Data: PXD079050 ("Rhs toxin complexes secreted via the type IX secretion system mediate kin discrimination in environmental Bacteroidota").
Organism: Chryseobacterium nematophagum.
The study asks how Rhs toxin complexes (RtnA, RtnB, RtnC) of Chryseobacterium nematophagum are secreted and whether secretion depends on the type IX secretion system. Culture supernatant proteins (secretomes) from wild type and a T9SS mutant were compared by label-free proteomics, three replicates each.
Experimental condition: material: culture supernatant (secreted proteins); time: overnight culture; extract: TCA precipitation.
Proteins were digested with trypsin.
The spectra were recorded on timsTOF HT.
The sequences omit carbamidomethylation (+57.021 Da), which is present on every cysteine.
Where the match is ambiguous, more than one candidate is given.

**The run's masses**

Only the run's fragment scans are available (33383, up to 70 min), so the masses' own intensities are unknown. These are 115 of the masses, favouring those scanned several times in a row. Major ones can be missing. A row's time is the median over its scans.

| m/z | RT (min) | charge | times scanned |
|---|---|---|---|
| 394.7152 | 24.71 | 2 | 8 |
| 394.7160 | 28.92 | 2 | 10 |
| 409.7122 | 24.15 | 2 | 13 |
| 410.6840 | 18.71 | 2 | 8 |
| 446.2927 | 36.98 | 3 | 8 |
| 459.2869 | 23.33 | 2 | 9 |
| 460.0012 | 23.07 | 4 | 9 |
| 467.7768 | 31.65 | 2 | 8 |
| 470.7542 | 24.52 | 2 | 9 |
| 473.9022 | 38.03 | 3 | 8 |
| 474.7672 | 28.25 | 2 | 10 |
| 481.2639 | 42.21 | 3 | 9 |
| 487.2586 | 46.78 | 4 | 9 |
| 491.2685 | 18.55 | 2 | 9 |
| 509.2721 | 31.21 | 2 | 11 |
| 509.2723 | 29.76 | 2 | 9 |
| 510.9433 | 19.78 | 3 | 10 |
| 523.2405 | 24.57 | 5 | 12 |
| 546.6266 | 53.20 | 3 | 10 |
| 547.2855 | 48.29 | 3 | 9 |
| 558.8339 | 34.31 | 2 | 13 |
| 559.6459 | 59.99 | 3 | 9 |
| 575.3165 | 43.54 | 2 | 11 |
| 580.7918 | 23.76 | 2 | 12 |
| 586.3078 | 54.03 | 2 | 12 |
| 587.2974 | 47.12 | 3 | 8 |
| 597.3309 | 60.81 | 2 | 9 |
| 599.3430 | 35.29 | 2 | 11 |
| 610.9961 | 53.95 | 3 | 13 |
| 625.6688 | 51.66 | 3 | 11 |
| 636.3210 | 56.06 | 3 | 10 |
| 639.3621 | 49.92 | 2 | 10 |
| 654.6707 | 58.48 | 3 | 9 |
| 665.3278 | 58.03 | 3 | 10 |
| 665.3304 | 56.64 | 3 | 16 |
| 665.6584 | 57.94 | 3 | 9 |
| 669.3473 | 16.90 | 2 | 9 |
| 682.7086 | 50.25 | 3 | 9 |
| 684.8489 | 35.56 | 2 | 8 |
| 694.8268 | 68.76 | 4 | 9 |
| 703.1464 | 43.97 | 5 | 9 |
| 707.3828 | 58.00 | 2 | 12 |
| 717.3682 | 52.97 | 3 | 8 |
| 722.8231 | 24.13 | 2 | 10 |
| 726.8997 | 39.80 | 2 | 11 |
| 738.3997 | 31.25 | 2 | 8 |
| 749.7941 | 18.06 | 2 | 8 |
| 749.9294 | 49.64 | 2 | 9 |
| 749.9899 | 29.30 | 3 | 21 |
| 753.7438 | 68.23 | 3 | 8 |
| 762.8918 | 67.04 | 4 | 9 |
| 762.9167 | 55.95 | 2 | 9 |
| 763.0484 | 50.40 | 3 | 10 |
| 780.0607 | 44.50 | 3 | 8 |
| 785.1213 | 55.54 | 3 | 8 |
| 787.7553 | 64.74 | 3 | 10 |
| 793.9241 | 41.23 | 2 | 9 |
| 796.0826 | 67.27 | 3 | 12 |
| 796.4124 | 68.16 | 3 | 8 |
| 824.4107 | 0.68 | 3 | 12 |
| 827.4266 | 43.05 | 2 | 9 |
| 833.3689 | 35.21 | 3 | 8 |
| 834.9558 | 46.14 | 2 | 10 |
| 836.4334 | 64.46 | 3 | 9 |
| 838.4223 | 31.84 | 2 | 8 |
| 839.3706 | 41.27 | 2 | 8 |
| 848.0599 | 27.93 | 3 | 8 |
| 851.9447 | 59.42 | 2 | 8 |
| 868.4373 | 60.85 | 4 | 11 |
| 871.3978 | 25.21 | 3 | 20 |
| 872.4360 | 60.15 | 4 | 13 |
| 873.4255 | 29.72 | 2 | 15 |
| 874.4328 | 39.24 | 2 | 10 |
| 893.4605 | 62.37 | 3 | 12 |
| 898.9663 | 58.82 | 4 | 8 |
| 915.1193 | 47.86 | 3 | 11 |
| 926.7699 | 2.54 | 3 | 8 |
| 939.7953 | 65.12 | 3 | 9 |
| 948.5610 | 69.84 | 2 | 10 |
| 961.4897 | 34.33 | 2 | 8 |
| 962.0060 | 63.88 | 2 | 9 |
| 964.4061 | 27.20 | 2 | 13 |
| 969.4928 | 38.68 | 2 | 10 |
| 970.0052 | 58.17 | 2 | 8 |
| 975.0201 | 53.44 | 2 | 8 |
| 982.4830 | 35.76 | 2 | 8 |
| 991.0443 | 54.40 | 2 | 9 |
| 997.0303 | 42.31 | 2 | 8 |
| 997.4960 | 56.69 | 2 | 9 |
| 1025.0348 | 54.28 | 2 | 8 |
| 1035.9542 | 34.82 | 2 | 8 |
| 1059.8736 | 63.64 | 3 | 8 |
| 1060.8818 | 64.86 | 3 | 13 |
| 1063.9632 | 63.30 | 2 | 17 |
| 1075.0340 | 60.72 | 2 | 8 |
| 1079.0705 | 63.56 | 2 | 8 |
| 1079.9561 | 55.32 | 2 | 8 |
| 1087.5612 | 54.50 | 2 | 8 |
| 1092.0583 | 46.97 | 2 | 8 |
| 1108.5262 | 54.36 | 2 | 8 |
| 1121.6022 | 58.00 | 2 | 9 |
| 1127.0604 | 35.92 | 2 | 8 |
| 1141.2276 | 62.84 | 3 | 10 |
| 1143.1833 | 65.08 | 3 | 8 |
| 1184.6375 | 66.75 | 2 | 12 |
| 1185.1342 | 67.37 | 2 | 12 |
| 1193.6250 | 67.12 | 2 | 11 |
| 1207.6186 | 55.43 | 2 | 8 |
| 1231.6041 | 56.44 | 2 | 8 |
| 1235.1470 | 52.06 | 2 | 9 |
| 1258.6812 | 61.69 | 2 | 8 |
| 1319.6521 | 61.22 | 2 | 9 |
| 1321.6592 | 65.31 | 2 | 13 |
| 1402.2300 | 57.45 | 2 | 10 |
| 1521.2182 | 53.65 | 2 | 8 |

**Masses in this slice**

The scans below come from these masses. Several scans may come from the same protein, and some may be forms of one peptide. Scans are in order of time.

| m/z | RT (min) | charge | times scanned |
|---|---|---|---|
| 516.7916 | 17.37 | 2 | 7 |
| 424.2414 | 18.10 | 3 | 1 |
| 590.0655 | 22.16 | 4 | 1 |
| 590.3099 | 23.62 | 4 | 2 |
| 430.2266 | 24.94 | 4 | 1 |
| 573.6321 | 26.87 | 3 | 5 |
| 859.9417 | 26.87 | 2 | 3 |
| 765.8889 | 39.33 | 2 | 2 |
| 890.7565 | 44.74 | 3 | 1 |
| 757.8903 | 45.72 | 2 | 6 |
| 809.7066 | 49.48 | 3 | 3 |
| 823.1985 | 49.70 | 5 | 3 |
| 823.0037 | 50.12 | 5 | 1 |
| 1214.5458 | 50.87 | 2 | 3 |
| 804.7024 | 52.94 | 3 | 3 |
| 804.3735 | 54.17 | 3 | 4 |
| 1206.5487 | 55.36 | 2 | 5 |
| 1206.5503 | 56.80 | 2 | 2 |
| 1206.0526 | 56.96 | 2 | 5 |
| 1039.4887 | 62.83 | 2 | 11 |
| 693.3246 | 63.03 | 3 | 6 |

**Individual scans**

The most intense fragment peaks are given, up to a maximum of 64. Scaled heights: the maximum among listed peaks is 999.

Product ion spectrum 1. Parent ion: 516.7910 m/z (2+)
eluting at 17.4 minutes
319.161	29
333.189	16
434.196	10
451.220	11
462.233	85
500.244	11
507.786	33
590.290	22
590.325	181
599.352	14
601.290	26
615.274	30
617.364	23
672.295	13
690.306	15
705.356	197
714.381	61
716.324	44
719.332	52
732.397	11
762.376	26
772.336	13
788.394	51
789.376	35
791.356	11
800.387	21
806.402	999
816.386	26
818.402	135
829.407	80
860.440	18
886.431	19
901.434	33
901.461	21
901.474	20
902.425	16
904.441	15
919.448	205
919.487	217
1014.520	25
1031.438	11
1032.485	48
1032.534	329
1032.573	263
Peptide matches:
1) IITDKETGR, high
From: RNA-binding protein (D1631_10345, A0A3M7TI25)
Fragment matches:
333.189 y3+
462.233 y4+
507.786 p-H2O++
590.325 y5+
705.356 y6+
788.394 y7-H2O+
789.376 y7-NH3+
806.402 y7+
901.474 y8-H2O+
919.487 y8+
1032.573 p+

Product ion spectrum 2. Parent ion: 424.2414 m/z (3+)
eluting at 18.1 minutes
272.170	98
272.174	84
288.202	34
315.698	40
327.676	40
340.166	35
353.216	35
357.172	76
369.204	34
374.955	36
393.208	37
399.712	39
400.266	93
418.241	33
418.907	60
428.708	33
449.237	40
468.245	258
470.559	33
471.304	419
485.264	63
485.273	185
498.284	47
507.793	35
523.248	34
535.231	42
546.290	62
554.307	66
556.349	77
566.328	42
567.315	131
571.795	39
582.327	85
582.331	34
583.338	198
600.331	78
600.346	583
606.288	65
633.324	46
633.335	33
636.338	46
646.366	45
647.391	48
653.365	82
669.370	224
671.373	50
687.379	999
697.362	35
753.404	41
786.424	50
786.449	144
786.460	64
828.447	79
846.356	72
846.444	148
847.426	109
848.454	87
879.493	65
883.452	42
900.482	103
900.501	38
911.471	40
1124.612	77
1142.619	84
Peptide matches:
1) KELNVSEAKPR, high
From: RNA-binding protein (D1631_10345, A0A3M7TI25)
Fragment matches:
272.170 y2+
327.676 b6-NH3++
353.216 b3-H2O+
400.266 y3+
418.241 p-H2O+++
468.245 b4-NH3+
471.304 y4+
485.273 b4+
498.284 y9-H2O++
566.328 b5-H2O+
567.315 b5-NH3+
582.331 y5-H2O+
600.346 y5+
653.365 b6-H2O+
669.370 y6-H2O+
671.373 b6+
687.379 y6+
786.449 y7+
883.452 y8-NH3+
900.482 y8+
1124.612 y10-H2O+
1142.619 y10+

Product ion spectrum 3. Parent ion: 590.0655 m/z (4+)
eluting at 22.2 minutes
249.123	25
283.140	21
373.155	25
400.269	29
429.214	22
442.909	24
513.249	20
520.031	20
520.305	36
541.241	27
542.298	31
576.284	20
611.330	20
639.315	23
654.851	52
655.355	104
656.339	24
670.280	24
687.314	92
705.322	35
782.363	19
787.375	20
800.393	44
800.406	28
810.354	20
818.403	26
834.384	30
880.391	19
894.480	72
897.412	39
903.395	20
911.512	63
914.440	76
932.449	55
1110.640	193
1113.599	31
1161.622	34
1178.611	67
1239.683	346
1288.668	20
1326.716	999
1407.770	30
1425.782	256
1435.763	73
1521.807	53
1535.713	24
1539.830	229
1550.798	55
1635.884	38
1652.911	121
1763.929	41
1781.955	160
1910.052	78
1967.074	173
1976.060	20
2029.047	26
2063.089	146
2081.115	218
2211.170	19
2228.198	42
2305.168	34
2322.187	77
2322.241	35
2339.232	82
Peptide matches:
1) EFNGKELNVSEAKPREEKPR, high
From: RNA-binding protein (D1631_10345, A0A3M7TI25)
Fragment matches:
249.123 a2+
373.155 b3-H2O+
400.269 y3+
442.909 y11+++
520.305 y8++
576.284 b5+
654.851 y11-H2O++
687.314 b6-H2O+
705.322 b6+
800.393 b7-H2O+
818.403 b7+
894.480 y7-NH3+
911.512 y7+
914.440 b8-H2O+
932.449 b8+
1110.640 y9+
1239.683 y10+
1326.716 y11+
1407.770 y12-H2O+
1425.782 y12+
1521.807 y13-H2O+
1539.830 y13+
1635.884 y14-NH3+
1652.911 y14+
1763.929 y15-H2O+
1781.955 y15+
1910.052 y16+
1967.074 y17+
2063.089 y18-H2O+
2081.115 y18+
2211.170 y19-NH3+
2228.198 y19+

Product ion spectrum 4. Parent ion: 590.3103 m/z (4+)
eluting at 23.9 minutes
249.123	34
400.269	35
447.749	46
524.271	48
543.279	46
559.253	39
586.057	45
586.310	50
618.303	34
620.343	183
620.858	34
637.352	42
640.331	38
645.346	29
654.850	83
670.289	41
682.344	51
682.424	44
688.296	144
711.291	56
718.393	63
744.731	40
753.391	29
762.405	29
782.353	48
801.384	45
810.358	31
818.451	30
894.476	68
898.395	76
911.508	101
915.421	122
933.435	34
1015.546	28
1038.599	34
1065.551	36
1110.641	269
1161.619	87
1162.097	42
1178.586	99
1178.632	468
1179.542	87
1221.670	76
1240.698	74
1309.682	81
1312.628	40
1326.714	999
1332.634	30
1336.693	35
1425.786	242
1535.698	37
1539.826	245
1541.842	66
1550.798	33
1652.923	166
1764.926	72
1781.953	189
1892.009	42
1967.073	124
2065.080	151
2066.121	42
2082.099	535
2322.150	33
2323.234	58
Against scan 3, the neutral mass is about 0.98 Da heavier. Shared peaks include scan 3's y7+, y9+, y11+, y12+, y13+, y14+, y15+ and y17+. Moved by the same mass: scan 3's b8+ to 933.435, y18+ to 2082.099.
Peptide matches:
1) EFN[+0.9840]GKELNVSEAKPREEKPR, fairly high
From: RNA-binding protein (D1631_10345, A0A3M7TI25)
Fragment matches:
249.123 a2+
400.269 y3+
447.749 y7-NH3++
559.253 b5-H2O+
586.057 p-NH3++++
586.310 p-NH3++++ isotope
620.343 y10++
637.352 y16+++
654.850 y11-H2O++
688.296 b6-H2O+
801.384 b7-H2O+
818.451 y14-NH3++
894.476 y7-NH3+
911.508 y7+
915.421 b8-H2O+
933.435 b8+
1110.641 y9+
1221.670 y10-H2O+
1309.682 y11-NH3+
1326.714 y11+
1425.786 y12+
1539.826 y13+
1652.923 y14+
1764.926 y15-NH3+
1781.953 y15+
1967.073 y17+
2065.080 y18-NH3+
2082.099 y18+

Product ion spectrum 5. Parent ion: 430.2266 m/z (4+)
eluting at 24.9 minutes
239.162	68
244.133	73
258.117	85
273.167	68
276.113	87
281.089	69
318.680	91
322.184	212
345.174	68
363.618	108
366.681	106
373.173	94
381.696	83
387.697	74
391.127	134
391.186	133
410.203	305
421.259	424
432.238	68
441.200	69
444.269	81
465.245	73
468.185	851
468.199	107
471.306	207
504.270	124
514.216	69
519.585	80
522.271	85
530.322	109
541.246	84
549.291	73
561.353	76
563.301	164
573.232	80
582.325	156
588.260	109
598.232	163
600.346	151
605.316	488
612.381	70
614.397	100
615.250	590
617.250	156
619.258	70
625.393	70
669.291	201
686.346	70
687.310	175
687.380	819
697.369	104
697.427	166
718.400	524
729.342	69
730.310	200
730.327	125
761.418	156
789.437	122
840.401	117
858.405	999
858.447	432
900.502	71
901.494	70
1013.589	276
Compared with scan 2, the neutral mass is about 447.17 Da heavier. The peaks in common include that scan's y4+, y5+, y6+ and y8+.
Peptide matches:
1) EFNGKELNVSEAKPR, fairly high
From: RNA-binding protein (D1631_10345, A0A3M7TI25)
Fragment matches:
471.306 y4+
563.301 y10-NH3++
582.325 y5-H2O+
600.346 y5+
687.310 b6-H2O+
687.380 y6+
900.502 y8+
1013.589 y9+

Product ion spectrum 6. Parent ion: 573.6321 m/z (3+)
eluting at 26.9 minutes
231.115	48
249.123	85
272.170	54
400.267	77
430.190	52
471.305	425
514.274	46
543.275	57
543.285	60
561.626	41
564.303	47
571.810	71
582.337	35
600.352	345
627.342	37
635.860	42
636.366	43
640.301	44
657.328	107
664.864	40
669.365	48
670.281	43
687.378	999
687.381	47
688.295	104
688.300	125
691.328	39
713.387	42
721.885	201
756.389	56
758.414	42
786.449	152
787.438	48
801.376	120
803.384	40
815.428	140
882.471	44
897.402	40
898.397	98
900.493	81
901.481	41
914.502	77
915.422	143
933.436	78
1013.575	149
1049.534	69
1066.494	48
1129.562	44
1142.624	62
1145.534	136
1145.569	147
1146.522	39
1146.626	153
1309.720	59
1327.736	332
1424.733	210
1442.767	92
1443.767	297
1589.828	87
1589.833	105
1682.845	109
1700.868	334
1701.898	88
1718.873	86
Relative to scan 5, this peptide measures about 1.00 Da heavier. Shared peaks include that scan's y4+, y5+, y6+, y8+ and y9+.
Peptide matches:
1) EFN[+0.9840]GKELNVSEAKPR, fairly high
From: RNA-binding protein (D1631_10345, A0A3M7TI25)
Fragment matches:
249.123 a2+
272.170 y2+
400.267 y3+
471.305 y4+
571.810 y10++
582.337 y5-H2O+
600.352 y5+
627.342 y11-NH3++
635.860 y11++
636.366 y11++ isotope
669.365 y6-H2O+
687.378 y6+
688.295 b6-H2O+
721.885 y13++
786.449 y7+
801.376 b7-H2O+
882.471 y8-H2O+
900.493 y8+
915.422 b8-H2O+
933.436 b8+
1013.575 y9+
1142.624 y10+
1309.720 y12-H2O+
1327.736 y12+
1442.767 y13+
1589.828 y14+
1718.873 p+

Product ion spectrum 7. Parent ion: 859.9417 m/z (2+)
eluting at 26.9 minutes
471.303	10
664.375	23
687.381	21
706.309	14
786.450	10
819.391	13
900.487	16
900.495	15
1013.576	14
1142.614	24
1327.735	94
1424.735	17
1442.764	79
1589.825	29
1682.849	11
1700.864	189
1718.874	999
The same neutral mass as scan 6, in a different charge state and at about the same time. Recurring here: scan 6's y6+, y7+, y8+, y9+, y10+, y12+, y13+ and y14+.
Peptide matches:
1) EFN[+0.9840]GKELNVSEAKPR, high
From: RNA-binding protein (D1631_10345, A0A3M7TI25)
Fragment matches:
471.303 y4+
664.375 y12++
687.381 y6+
706.309 b6+
786.450 y7+
819.391 b7+
900.487 y8+
1013.576 y9+
1142.614 y10+
1327.735 y12+
1424.735 y13-H2O+
1442.764 y13+
1589.825 y14+
1718.874 p+

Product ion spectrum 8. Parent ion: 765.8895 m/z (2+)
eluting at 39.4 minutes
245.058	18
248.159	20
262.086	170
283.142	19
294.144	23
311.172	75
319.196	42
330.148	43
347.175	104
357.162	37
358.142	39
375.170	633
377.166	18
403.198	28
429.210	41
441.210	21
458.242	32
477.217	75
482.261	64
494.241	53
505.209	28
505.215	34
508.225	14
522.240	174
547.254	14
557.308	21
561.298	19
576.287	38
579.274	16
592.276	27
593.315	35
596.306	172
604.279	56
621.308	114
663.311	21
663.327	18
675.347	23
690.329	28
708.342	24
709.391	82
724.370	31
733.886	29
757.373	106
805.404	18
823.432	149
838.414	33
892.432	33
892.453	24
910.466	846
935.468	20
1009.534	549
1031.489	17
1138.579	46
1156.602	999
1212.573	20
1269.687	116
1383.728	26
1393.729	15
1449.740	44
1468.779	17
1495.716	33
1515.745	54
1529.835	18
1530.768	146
Peptide matches:
1) M[+15.9949]NIFVSNINYATK, high
From: RNA-binding protein (D1631_10345, A0A3M7TI25)
Fragment matches:
245.058 b2-NH3+
248.159 y2+
262.086 b2+
311.172 b3-CH4SO+
319.196 y3+
347.175 a3+
357.162 b3-H2O+
358.142 b3-NH3+
375.170 b3+
429.210 int(SNIN)
458.242 b4-CH4SO+
482.261 y4+
494.241 a4+
505.209 b4-NH3+
522.240 b4+
557.308 b5-CH4SO+
579.274 y5-NH3+
593.315 a5+
596.306 y5+
604.279 b5-NH3+
621.308 b5+
690.329 b6-H2O+
708.342 b6+
709.391 y6+
733.886 p-CH4SO++
757.373 p-NH3++
823.432 y7+
892.453 y8-H2O+
910.466 y8+
935.468 b8+
1009.534 y9+
1156.602 y10+
1212.573 b10+
1269.687 y11+
1383.728 y12+
1530.768 p+

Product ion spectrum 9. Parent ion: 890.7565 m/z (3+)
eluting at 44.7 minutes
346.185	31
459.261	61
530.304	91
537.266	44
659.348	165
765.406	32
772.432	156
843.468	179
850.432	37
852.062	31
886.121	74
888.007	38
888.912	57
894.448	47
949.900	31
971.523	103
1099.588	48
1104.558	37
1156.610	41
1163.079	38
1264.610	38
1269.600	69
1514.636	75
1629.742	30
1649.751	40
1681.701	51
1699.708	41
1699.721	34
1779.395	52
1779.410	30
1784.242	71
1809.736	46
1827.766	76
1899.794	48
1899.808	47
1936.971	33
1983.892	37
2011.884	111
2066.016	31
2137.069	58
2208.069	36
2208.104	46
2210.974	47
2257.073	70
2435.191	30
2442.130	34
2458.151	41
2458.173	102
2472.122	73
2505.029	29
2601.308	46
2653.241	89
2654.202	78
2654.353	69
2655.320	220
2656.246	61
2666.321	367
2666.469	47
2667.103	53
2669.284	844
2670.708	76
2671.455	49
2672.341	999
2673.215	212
Peptide matches:
1) SRGFGFIEM[+15.9949]NDDEGQQAIEALNGR, high
From: RNA-binding protein (D1631_10345, A0A3M7TI25)
Fragment matches:
346.185 y3+
459.261 y4+
530.304 y5+
659.348 y6+
765.406 b7+
772.432 y7+
843.468 y8+
894.448 b8+
949.900 b17++
971.523 y9+
1099.588 y10+
1156.610 y11+
1514.636 b13+
1629.742 y15+
1681.701 b15-H2O+
1699.708 b15+
1809.736 b16-H2O+
1827.766 b16+
1983.892 a18+
2011.884 b18+

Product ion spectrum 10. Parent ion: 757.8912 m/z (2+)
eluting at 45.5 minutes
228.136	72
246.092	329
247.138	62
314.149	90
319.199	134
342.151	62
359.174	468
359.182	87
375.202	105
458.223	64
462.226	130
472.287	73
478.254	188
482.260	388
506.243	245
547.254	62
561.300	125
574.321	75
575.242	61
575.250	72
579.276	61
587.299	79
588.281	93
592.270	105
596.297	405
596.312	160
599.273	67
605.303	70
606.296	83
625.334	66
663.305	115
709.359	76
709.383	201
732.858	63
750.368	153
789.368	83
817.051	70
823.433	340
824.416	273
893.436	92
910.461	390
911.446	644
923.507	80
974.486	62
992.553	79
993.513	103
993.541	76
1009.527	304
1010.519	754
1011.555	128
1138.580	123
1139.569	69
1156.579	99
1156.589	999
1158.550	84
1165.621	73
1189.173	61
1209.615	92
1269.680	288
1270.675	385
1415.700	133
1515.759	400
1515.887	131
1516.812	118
Against scan 8, the neutral mass is about 16.00 Da lighter. Recurring here: that scan's y4+, y5+, y6+, y7+, y8+, y9+, y10+ and y11+. Moved by the same mass: that scan's b2+ to 246.092, b3+ to 359.174, b4+ to 506.243, b5+ to 605.303.
Peptide matches:
1) MNIFVSNINYATK, high
From: RNA-binding protein (D1631_10345, A0A3M7TI25)
Fragment matches:
228.136 int(NI)
246.092 b2+
319.199 y3+
342.151 b3-NH3+
359.174 b3+
375.202 int(NIF)
482.260 y4+
506.243 b4+
579.276 y5-NH3+
587.299 b5-H2O+
588.281 b5-NH3+
596.297 y5+
605.303 b5+
709.383 y6+
789.368 b7-NH3+
823.433 y7+
893.436 y8-NH3+
910.461 y8+
1009.527 y9+
1138.580 y10-H2O+
1139.569 y10-NH3+
1156.589 y10+
1269.680 y11+
1270.675 y11+ isotope

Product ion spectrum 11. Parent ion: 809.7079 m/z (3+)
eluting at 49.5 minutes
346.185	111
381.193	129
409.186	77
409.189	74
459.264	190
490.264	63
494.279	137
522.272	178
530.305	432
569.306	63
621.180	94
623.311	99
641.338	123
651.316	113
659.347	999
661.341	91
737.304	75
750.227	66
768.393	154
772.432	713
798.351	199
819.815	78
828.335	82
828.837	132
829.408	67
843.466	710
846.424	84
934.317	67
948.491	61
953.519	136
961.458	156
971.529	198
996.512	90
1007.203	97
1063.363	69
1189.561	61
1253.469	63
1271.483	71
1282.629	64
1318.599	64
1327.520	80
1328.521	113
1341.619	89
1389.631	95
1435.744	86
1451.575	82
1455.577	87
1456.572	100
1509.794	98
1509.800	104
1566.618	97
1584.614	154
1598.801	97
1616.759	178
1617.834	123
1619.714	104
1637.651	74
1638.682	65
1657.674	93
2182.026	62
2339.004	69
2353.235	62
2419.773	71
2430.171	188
Relative to scan 9, the neutral mass is about 243.15 Da lighter. Shared peaks include that scan's y3+, y4+, y5+, y6+, y7+, y8+ and y9+. Moved by the same mass: scan 9's b7+ to 522.272 (b5+ here), b8+ to 651.316 (b6+ here), b13+ to 1271.483 (b11+ here), b15+ to 1456.572 (b13+ here), b16+ to 1584.614 (b14+ here).
Peptide matches:
1) GFGFIEM[+15.9949]NDDEGQQAIEALNGR, high
From: RNA-binding protein (D1631_10345, A0A3M7TI25)
Fragment matches:
346.185 y3+
381.193 a4+
409.186 b4+
459.264 y4+
494.279 a5+
522.272 b5+
530.305 y5+
641.338 y6-H2O+
651.316 b6+
659.347 y6+
772.432 y7+
798.351 b7+
843.466 y8+
953.519 y9-H2O+
971.529 y9+
1253.469 b11-H2O+
1271.483 b11+
1328.521 b12+
1456.572 b13+
1566.618 b14-H2O+
1584.614 b14+
1637.651 b15-H2O+

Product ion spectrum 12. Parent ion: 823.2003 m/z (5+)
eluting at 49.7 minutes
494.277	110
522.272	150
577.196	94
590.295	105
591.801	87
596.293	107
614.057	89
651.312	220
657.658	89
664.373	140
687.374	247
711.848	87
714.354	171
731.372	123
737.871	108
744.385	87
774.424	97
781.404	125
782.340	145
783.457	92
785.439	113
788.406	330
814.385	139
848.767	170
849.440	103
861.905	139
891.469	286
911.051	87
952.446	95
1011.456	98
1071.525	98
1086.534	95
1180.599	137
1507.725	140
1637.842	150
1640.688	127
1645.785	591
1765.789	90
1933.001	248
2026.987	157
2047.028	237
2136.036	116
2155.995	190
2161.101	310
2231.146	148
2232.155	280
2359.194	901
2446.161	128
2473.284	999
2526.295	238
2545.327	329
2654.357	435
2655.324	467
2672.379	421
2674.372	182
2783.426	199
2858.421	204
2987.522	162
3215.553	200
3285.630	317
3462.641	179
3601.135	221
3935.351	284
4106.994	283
Peptide matches:
1) GFGFIEMNDDEGQQAIEALNGREFN[+0.9840]GKELNVSEAKPR isolated at M+1, very low
2) GFGFIEMNDDEGQQAIEALN[+0.9840]GREFNGKELNVSEAKPR isolated at M+1, very low
From: RNA-binding protein (D1631_10345, A0A3M7TI25), if the peptide is right
Fragment matches for the leading candidate:
494.277 a5+
522.272 b5+
651.312 b6+
664.373 y12++
687.374 y6+
782.340 b7+
2359.194 y21+
2526.295 y23-NH3+
2654.357 y24-NH3+
3215.553 y29+

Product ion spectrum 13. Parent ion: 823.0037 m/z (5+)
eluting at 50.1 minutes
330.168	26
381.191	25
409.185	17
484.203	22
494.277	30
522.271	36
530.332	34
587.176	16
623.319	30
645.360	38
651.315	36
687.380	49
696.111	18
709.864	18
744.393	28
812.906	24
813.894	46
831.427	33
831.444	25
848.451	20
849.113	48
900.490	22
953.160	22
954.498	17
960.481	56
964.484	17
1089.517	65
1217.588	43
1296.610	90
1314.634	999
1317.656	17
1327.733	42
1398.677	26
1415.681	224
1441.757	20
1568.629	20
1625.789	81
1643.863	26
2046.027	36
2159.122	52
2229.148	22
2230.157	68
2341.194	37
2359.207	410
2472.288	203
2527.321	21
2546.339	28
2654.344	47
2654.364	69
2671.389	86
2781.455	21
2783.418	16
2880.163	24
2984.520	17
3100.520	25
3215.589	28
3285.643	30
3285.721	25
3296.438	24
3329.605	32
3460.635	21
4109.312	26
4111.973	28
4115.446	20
Peptide matches:
1) GFGFIEMNDDEGQQAIEALN[+0.9840]GREFNGKELNVSEAKPR, very low
2) GFGFIEMNDDEGQQAIEALNGREFN[+0.9840]GKELNVSEAKPR, very low
From: RNA-binding protein (D1631_10345, A0A3M7TI25), if the peptide is right
Fragment matches for the leading candidate:
381.191 a4+
409.185 b4+
494.277 a5+
522.271 b5+
623.319 a6+
651.315 b6+
687.380 y6+
848.451 y23+++
900.490 y8+
1327.733 y12+
1441.757 y13+
1568.629 b14+
2046.027 y18+
2159.122 y19+
2230.157 y20+
2341.194 y21-H2O+
2359.207 y21+
2472.288 y22+
2654.344 y24-NH3+
2671.389 y24+
2781.455 y25-H2O+
3100.520 y28+
3215.589 y29+
3329.605 y30+
3460.635 y31+

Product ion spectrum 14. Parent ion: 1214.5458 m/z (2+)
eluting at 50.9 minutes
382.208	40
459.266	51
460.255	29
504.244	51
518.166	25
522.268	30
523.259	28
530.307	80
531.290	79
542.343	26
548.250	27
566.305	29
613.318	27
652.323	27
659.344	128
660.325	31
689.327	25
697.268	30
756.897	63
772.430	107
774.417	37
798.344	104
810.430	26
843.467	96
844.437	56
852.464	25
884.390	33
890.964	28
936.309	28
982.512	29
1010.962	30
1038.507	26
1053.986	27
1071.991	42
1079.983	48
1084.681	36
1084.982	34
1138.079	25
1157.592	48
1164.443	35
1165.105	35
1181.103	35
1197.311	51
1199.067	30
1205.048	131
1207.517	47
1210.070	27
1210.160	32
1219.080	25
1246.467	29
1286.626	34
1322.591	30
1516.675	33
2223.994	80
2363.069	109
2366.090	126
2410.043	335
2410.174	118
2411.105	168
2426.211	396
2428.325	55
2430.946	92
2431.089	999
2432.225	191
Against scan 11, the neutral mass is about 0.98 Da heavier. The peaks in common include that scan's b5+, b7+, y4+, y5+, y6+, y7+ and y8+.
Peptide matches:
1) GFGFIEM[+15.9949]NDDEGQQ[+0.9840]AIEALNGR, low
2) GFGFIEM[+15.9949]NDDEGQ[+0.9840]QAIEALNGR, low
From: RNA-binding protein (D1631_10345, A0A3M7TI25)
Fragment matches for the leading candidate:
459.266 y4+
522.268 b5+
530.307 y5+
659.344 y6+
772.430 y7+
798.344 b7+
843.467 y8+
1157.592 y11+
1286.626 y12+
1516.675 y14+
2223.994 y20+

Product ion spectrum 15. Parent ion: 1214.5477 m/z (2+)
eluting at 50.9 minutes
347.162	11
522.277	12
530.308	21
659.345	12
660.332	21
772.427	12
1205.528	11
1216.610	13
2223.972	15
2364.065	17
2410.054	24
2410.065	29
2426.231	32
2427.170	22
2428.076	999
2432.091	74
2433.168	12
Peptide matches:
1) GFGFIEM[+15.9949]NDDEGQ[+0.9840]QAIEALNGR, very low
2) GFGFIEM[+15.9949]NDDEGQQ[+0.9840]AIEALNGR, very low
3) GFGFIEM[+15.9949]N[+0.9840]DDEGQQAIEALNGR, very low
4) GFGFIEM[+15.9949]NDDEGQQAIEALNGR isolated at M+1, very low
From: RNA-binding protein (D1631_10345, A0A3M7TI25), if the peptide is right
Fragment matches for the leading candidate:
522.277 b5+
530.308 y5+
659.345 y6+
772.427 y7+
1205.528 p-H2O++
2223.972 y20+
2428.076 p+

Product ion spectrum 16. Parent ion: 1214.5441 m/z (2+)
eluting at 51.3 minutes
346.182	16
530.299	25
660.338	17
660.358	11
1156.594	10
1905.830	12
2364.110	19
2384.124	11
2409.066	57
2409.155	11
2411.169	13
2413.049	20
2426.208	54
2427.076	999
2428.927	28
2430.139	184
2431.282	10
Peptide matches:
1) GFGFIEM[+15.9949]NDDEGQQAIEALNGR isolated at M+1, low
From: RNA-binding protein (D1631_10345, A0A3M7TI25), if the peptide is right
Fragment matches:
346.182 y3+
530.299 y5+
1156.594 y11+
1905.830 y17+
2427.076 p+

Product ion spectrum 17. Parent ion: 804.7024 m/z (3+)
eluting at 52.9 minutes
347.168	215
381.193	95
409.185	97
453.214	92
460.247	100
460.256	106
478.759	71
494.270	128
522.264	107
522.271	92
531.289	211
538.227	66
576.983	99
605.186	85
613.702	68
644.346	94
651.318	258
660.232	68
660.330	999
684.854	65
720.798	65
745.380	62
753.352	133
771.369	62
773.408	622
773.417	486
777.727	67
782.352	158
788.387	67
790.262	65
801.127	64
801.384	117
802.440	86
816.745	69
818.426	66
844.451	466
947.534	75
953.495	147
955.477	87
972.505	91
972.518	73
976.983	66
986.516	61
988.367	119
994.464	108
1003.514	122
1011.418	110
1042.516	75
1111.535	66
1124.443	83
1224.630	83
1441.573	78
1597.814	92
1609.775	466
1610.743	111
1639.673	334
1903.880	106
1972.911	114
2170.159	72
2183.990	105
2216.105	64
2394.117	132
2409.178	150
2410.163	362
Compared with scan 11, the neutral mass is about 15.02 Da lighter. Recurring here: that scan's b4+, b5+ and b6+.
Peptide matches:
1) GFGFIEMNDDEGQQAIEALN[+0.9840]GR, fairly high
From: RNA-binding protein (D1631_10345, A0A3M7TI25)
Fragment matches:
347.168 y3+
381.193 a4+
409.185 b4+
460.256 y4+
522.271 b5+
531.289 y5+
651.318 b6+
660.330 y6+
773.417 y7+
782.352 b7+
844.451 y8+
955.477 y9-NH3+
972.505 y9+
1011.418 b9+
1639.673 b15+

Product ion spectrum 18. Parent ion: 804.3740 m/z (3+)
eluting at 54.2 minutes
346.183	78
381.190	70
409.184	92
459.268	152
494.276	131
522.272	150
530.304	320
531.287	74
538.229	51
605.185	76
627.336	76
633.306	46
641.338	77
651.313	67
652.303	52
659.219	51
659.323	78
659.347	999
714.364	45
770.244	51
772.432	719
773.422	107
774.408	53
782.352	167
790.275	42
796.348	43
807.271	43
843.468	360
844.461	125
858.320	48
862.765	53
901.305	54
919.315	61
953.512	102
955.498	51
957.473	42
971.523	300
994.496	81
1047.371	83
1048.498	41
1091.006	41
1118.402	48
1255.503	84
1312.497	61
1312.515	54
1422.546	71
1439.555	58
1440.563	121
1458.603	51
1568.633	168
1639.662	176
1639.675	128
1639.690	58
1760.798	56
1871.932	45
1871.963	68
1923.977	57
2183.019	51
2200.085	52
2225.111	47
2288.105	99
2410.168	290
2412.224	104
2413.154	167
Compared with scan 17, the neutral mass is about 0.99 Da lighter. The peaks in common include that scan's b4+, b5+, b6+, b7+ and b15+. Shifted by that mass: scan 17's y3+ to 346.183, y4+ to 459.268, y5+ to 530.304, y6+ to 659.347, y7+ to 772.432.
Peptide matches:
1) GFGFIEMNDDEGQQAIEALNGR, high
From: RNA-binding protein (D1631_10345, A0A3M7TI25)
Fragment matches:
346.183 y3+
381.190 a4+
409.184 b4+
459.268 y4+
494.276 a5+
522.272 b5+
530.304 y5+
633.306 b6-H2O+
641.338 y6-H2O+
651.313 b6+
659.347 y6+
772.432 y7+
782.352 b7+
843.468 y8+
953.512 y9-H2O+
971.523 y9+
1255.503 b11+
1312.515 b12+
1440.563 b13+
1568.633 b14+
1639.675 b15+
1760.798 y16+

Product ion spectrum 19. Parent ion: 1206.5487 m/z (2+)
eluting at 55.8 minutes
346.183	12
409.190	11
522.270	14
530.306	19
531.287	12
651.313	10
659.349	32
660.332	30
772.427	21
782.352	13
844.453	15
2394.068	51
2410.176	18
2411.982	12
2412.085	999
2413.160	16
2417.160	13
Peptide matches:
1) GFGFIEMNDDEGQQAIEALNGR isolated at M+1, very low
2) GFGFIEMNDDEGQ[+0.9840]QAIEALNGR, very low
3) GFGFIEMNDDEGQQ[+0.9840]AIEALNGR, very low
4) GFGFIEMN[+0.9840]DDEGQQAIEALNGR, very low
From: RNA-binding protein (D1631_10345, A0A3M7TI25), if the peptide is right
Fragment matches for the leading candidate:
346.183 y3+
409.190 b4+
522.270 b5+
530.306 y5+
651.313 b6+
659.349 y6+
772.427 y7+
782.352 b7+

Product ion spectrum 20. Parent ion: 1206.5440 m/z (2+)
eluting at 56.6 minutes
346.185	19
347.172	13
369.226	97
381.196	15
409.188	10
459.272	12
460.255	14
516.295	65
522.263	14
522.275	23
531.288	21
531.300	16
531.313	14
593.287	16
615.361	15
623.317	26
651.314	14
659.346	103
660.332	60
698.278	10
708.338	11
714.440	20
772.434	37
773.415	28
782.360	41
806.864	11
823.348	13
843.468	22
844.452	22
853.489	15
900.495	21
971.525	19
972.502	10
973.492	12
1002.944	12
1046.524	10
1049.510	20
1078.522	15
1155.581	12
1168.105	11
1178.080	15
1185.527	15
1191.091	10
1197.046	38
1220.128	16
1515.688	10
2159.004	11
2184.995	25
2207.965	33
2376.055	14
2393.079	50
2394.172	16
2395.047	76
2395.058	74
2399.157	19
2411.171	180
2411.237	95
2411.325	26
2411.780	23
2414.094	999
Peptide matches:
1) GFGFIEMNDDEGQQAIEALN[+0.9840]GR, very low
2) GFGFIEMN[+0.9840]DDEGQQAIEALNGR, very low
From: RNA-binding protein (D1631_10345, A0A3M7TI25), if the peptide is right
Fragment matches for the leading candidate:
347.172 y3+
409.188 b4+
460.255 y4+
522.275 b5+
531.288 y5+
623.317 a6+
651.314 b6+
660.332 y6+
773.415 y7+
782.360 b7+
806.864 y15-H2O++
844.452 y8+
972.502 y9+
2207.965 y20+

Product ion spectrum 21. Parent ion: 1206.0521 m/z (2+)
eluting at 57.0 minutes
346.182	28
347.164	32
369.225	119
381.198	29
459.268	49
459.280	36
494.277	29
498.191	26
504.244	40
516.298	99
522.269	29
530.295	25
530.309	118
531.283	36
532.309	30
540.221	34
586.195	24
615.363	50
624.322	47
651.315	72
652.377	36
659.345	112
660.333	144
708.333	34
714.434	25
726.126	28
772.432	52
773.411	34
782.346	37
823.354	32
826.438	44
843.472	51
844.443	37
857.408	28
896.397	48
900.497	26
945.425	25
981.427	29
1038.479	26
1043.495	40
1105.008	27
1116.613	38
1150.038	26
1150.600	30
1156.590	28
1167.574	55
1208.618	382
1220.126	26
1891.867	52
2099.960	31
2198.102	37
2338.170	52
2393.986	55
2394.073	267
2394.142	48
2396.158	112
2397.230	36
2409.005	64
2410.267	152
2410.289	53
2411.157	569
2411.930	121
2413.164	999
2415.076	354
Same neutral mass as scan 18, at another charge, but 3 min later. Shared peaks include scan 18's b6+, b7+, y3+, y4+, y5+, y6+, y7+ and y8+.
Peptide matches:
1) GFGFIEMNDDEGQQAIEALNGR, fairly high
From: RNA-binding protein (D1631_10345, A0A3M7TI25)
Fragment matches:
346.182 y3+
459.268 y4+
494.277 a5+
522.269 b5+
530.309 y5+
651.315 b6+
659.345 y6+
772.432 y7+
782.346 b7+
826.438 y8-NH3+
843.472 y8+
896.397 b8+
945.425 y17++
1156.590 y11+

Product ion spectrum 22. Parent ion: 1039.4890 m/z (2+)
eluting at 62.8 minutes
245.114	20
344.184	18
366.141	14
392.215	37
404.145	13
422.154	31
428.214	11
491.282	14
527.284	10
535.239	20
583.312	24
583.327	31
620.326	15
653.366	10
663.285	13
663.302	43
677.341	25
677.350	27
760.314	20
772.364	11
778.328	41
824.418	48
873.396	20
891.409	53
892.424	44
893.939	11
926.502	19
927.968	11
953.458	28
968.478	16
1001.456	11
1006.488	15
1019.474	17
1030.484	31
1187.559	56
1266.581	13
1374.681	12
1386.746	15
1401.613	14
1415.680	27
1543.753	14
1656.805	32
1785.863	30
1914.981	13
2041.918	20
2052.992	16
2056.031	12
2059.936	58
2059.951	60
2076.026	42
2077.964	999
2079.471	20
Peptide matches:
1) EYELQDLFSEFGEVSSAK, high
From: RNA-binding protein (D1631_10345, A0A3M7TI25)
Fragment matches:
392.215 y4+
404.145 b3-H2O+
422.154 b3+
491.282 y5+
535.239 b4+
620.326 y6+
663.302 b5+
677.350 y7+
760.314 b6-H2O+
772.364 y14++
778.328 b6+
824.418 y8+
873.396 b7-H2O+
891.409 b7+
953.458 y9+
1030.484 p-H2O++
1187.559 y11+
1401.613 b11+
1415.680 y13+
1543.753 y14+
1656.805 y15+
1785.863 y16+
2077.964 p+

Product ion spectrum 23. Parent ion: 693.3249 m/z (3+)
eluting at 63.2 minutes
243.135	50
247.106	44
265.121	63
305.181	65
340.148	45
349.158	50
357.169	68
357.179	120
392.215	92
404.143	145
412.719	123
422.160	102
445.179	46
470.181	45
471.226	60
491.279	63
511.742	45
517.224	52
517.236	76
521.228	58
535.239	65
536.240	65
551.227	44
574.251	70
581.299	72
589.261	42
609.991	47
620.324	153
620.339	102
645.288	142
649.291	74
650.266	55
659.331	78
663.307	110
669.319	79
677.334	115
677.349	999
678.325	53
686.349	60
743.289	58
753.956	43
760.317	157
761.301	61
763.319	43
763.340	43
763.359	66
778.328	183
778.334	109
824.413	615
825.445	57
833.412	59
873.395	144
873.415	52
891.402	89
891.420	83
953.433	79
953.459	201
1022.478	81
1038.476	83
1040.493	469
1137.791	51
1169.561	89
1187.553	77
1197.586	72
Same neutral mass as scan 22, at another charge and at about the same time. Shared peaks include that scan's b7+, y4+, y5+, y6+, y7+, y8+, y9+ and y11+.
Peptide matches:
1) EYELQDLFSEFGEVSSAK, high
From: RNA-binding protein (D1631_10345, A0A3M7TI25)
Fragment matches:
243.135 int(EL)
265.121 a2+
305.181 y3+
357.179 int(LQD)
392.215 y4+
404.143 b3-H2O+
412.719 y8++
422.160 b3+
491.279 y5+
511.742 y10-H2O++
517.224 b4-H2O+
535.239 b4+
620.324 y6+
645.288 b5-H2O+
659.331 y7-H2O+
663.307 b5+
677.349 y7+
760.317 b6-H2O+
761.301 b6-NH3+
763.359 y14-H2O++
778.328 b6+
824.413 y8+
873.395 b7-H2O+
891.402 b7+
953.459 y9+
1022.478 y10-H2O+
1038.476 b8+
1040.493 y10+
1169.561 y11-H2O+
1187.553 y11+

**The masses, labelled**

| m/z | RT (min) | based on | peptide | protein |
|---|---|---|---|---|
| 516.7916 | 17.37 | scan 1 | IITDKETGR | RNA-binding protein (A0A3M7TI25) |
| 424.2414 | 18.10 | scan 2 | KELNVSEAKPR | RNA-binding protein (A0A3M7TI25) |
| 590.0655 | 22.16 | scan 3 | EFNGKELNVSEAKPREEKPR | RNA-binding protein (A0A3M7TI25) |
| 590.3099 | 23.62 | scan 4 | EFN[+0.9840]GKELNVSEAKPREEKPR | RNA-binding protein (A0A3M7TI25) |
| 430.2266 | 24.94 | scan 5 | EFNGKELNVSEAKPR | RNA-binding protein (A0A3M7TI25) |
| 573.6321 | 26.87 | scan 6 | EFN[+0.9840]GKELNVSEAKPR | RNA-binding protein (A0A3M7TI25) |
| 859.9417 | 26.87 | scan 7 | EFN[+0.9840]GKELNVSEAKPR | RNA-binding protein (A0A3M7TI25) |
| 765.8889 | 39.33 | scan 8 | M[+15.9949]NIFVSNINYATK | RNA-binding protein (A0A3M7TI25) |
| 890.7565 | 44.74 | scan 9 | SRGFGFIEM[+15.9949]NDDEGQQAIEALNGR | RNA-binding protein (A0A3M7TI25) |
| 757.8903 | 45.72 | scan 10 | MNIFVSNINYATK | RNA-binding protein (A0A3M7TI25) |
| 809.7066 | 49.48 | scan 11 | GFGFIEM[+15.9949]NDDEGQQAIEALNGR | RNA-binding protein (A0A3M7TI25) |
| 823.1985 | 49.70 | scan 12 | GFGFIEMNDDEGQQAIEALNGREFN[+0.9840]GKELNVSEAKPR isolated at M+1 (only a guess) | RNA-binding protein (A0A3M7TI25), if the peptide is right |
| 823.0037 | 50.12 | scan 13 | GFGFIEMNDDEGQQAIEALN[+0.9840]GREFNGKELNVSEAKPR (only a guess) | RNA-binding protein (A0A3M7TI25), if the peptide is right |
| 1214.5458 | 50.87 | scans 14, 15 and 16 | GFGFIEM[+15.9949]NDDEGQQ[+0.9840]AIEALNGR (site uncertain) | RNA-binding protein (A0A3M7TI25) |
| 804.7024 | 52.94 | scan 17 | GFGFIEMNDDEGQQAIEALN[+0.9840]GR | RNA-binding protein (A0A3M7TI25) |
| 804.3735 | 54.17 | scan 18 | GFGFIEMNDDEGQQAIEALNGR | RNA-binding protein (A0A3M7TI25) |
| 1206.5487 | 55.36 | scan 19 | GFGFIEMNDDEGQQAIEALNGR isolated at M+1 (only a guess) | RNA-binding protein (A0A3M7TI25), if the peptide is right |
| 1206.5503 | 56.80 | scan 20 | GFGFIEMNDDEGQQAIEALN[+0.9840]GR (only a guess) | RNA-binding protein (A0A3M7TI25), if the peptide is right |
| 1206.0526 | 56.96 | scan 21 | GFGFIEMNDDEGQQAIEALNGR | RNA-binding protein (A0A3M7TI25) |
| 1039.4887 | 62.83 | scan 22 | EYELQDLFSEFGEVSSAK | RNA-binding protein (A0A3M7TI25) |
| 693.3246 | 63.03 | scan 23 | EYELQDLFSEFGEVSSAK | RNA-binding protein (A0A3M7TI25) |

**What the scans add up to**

- Scans 1, 2, 3, 4, 5, 6, 7, 8, 9, 10, 11, 14, 17, 18, 21, 22 and 23: 8 peptides of RNA-binding protein (D1631_10345, A0A3M7TI25). These scans cover residues 1-84 of its 120 residues. Scans 12, 13, 15, 16, 19 and 20 may belong here too.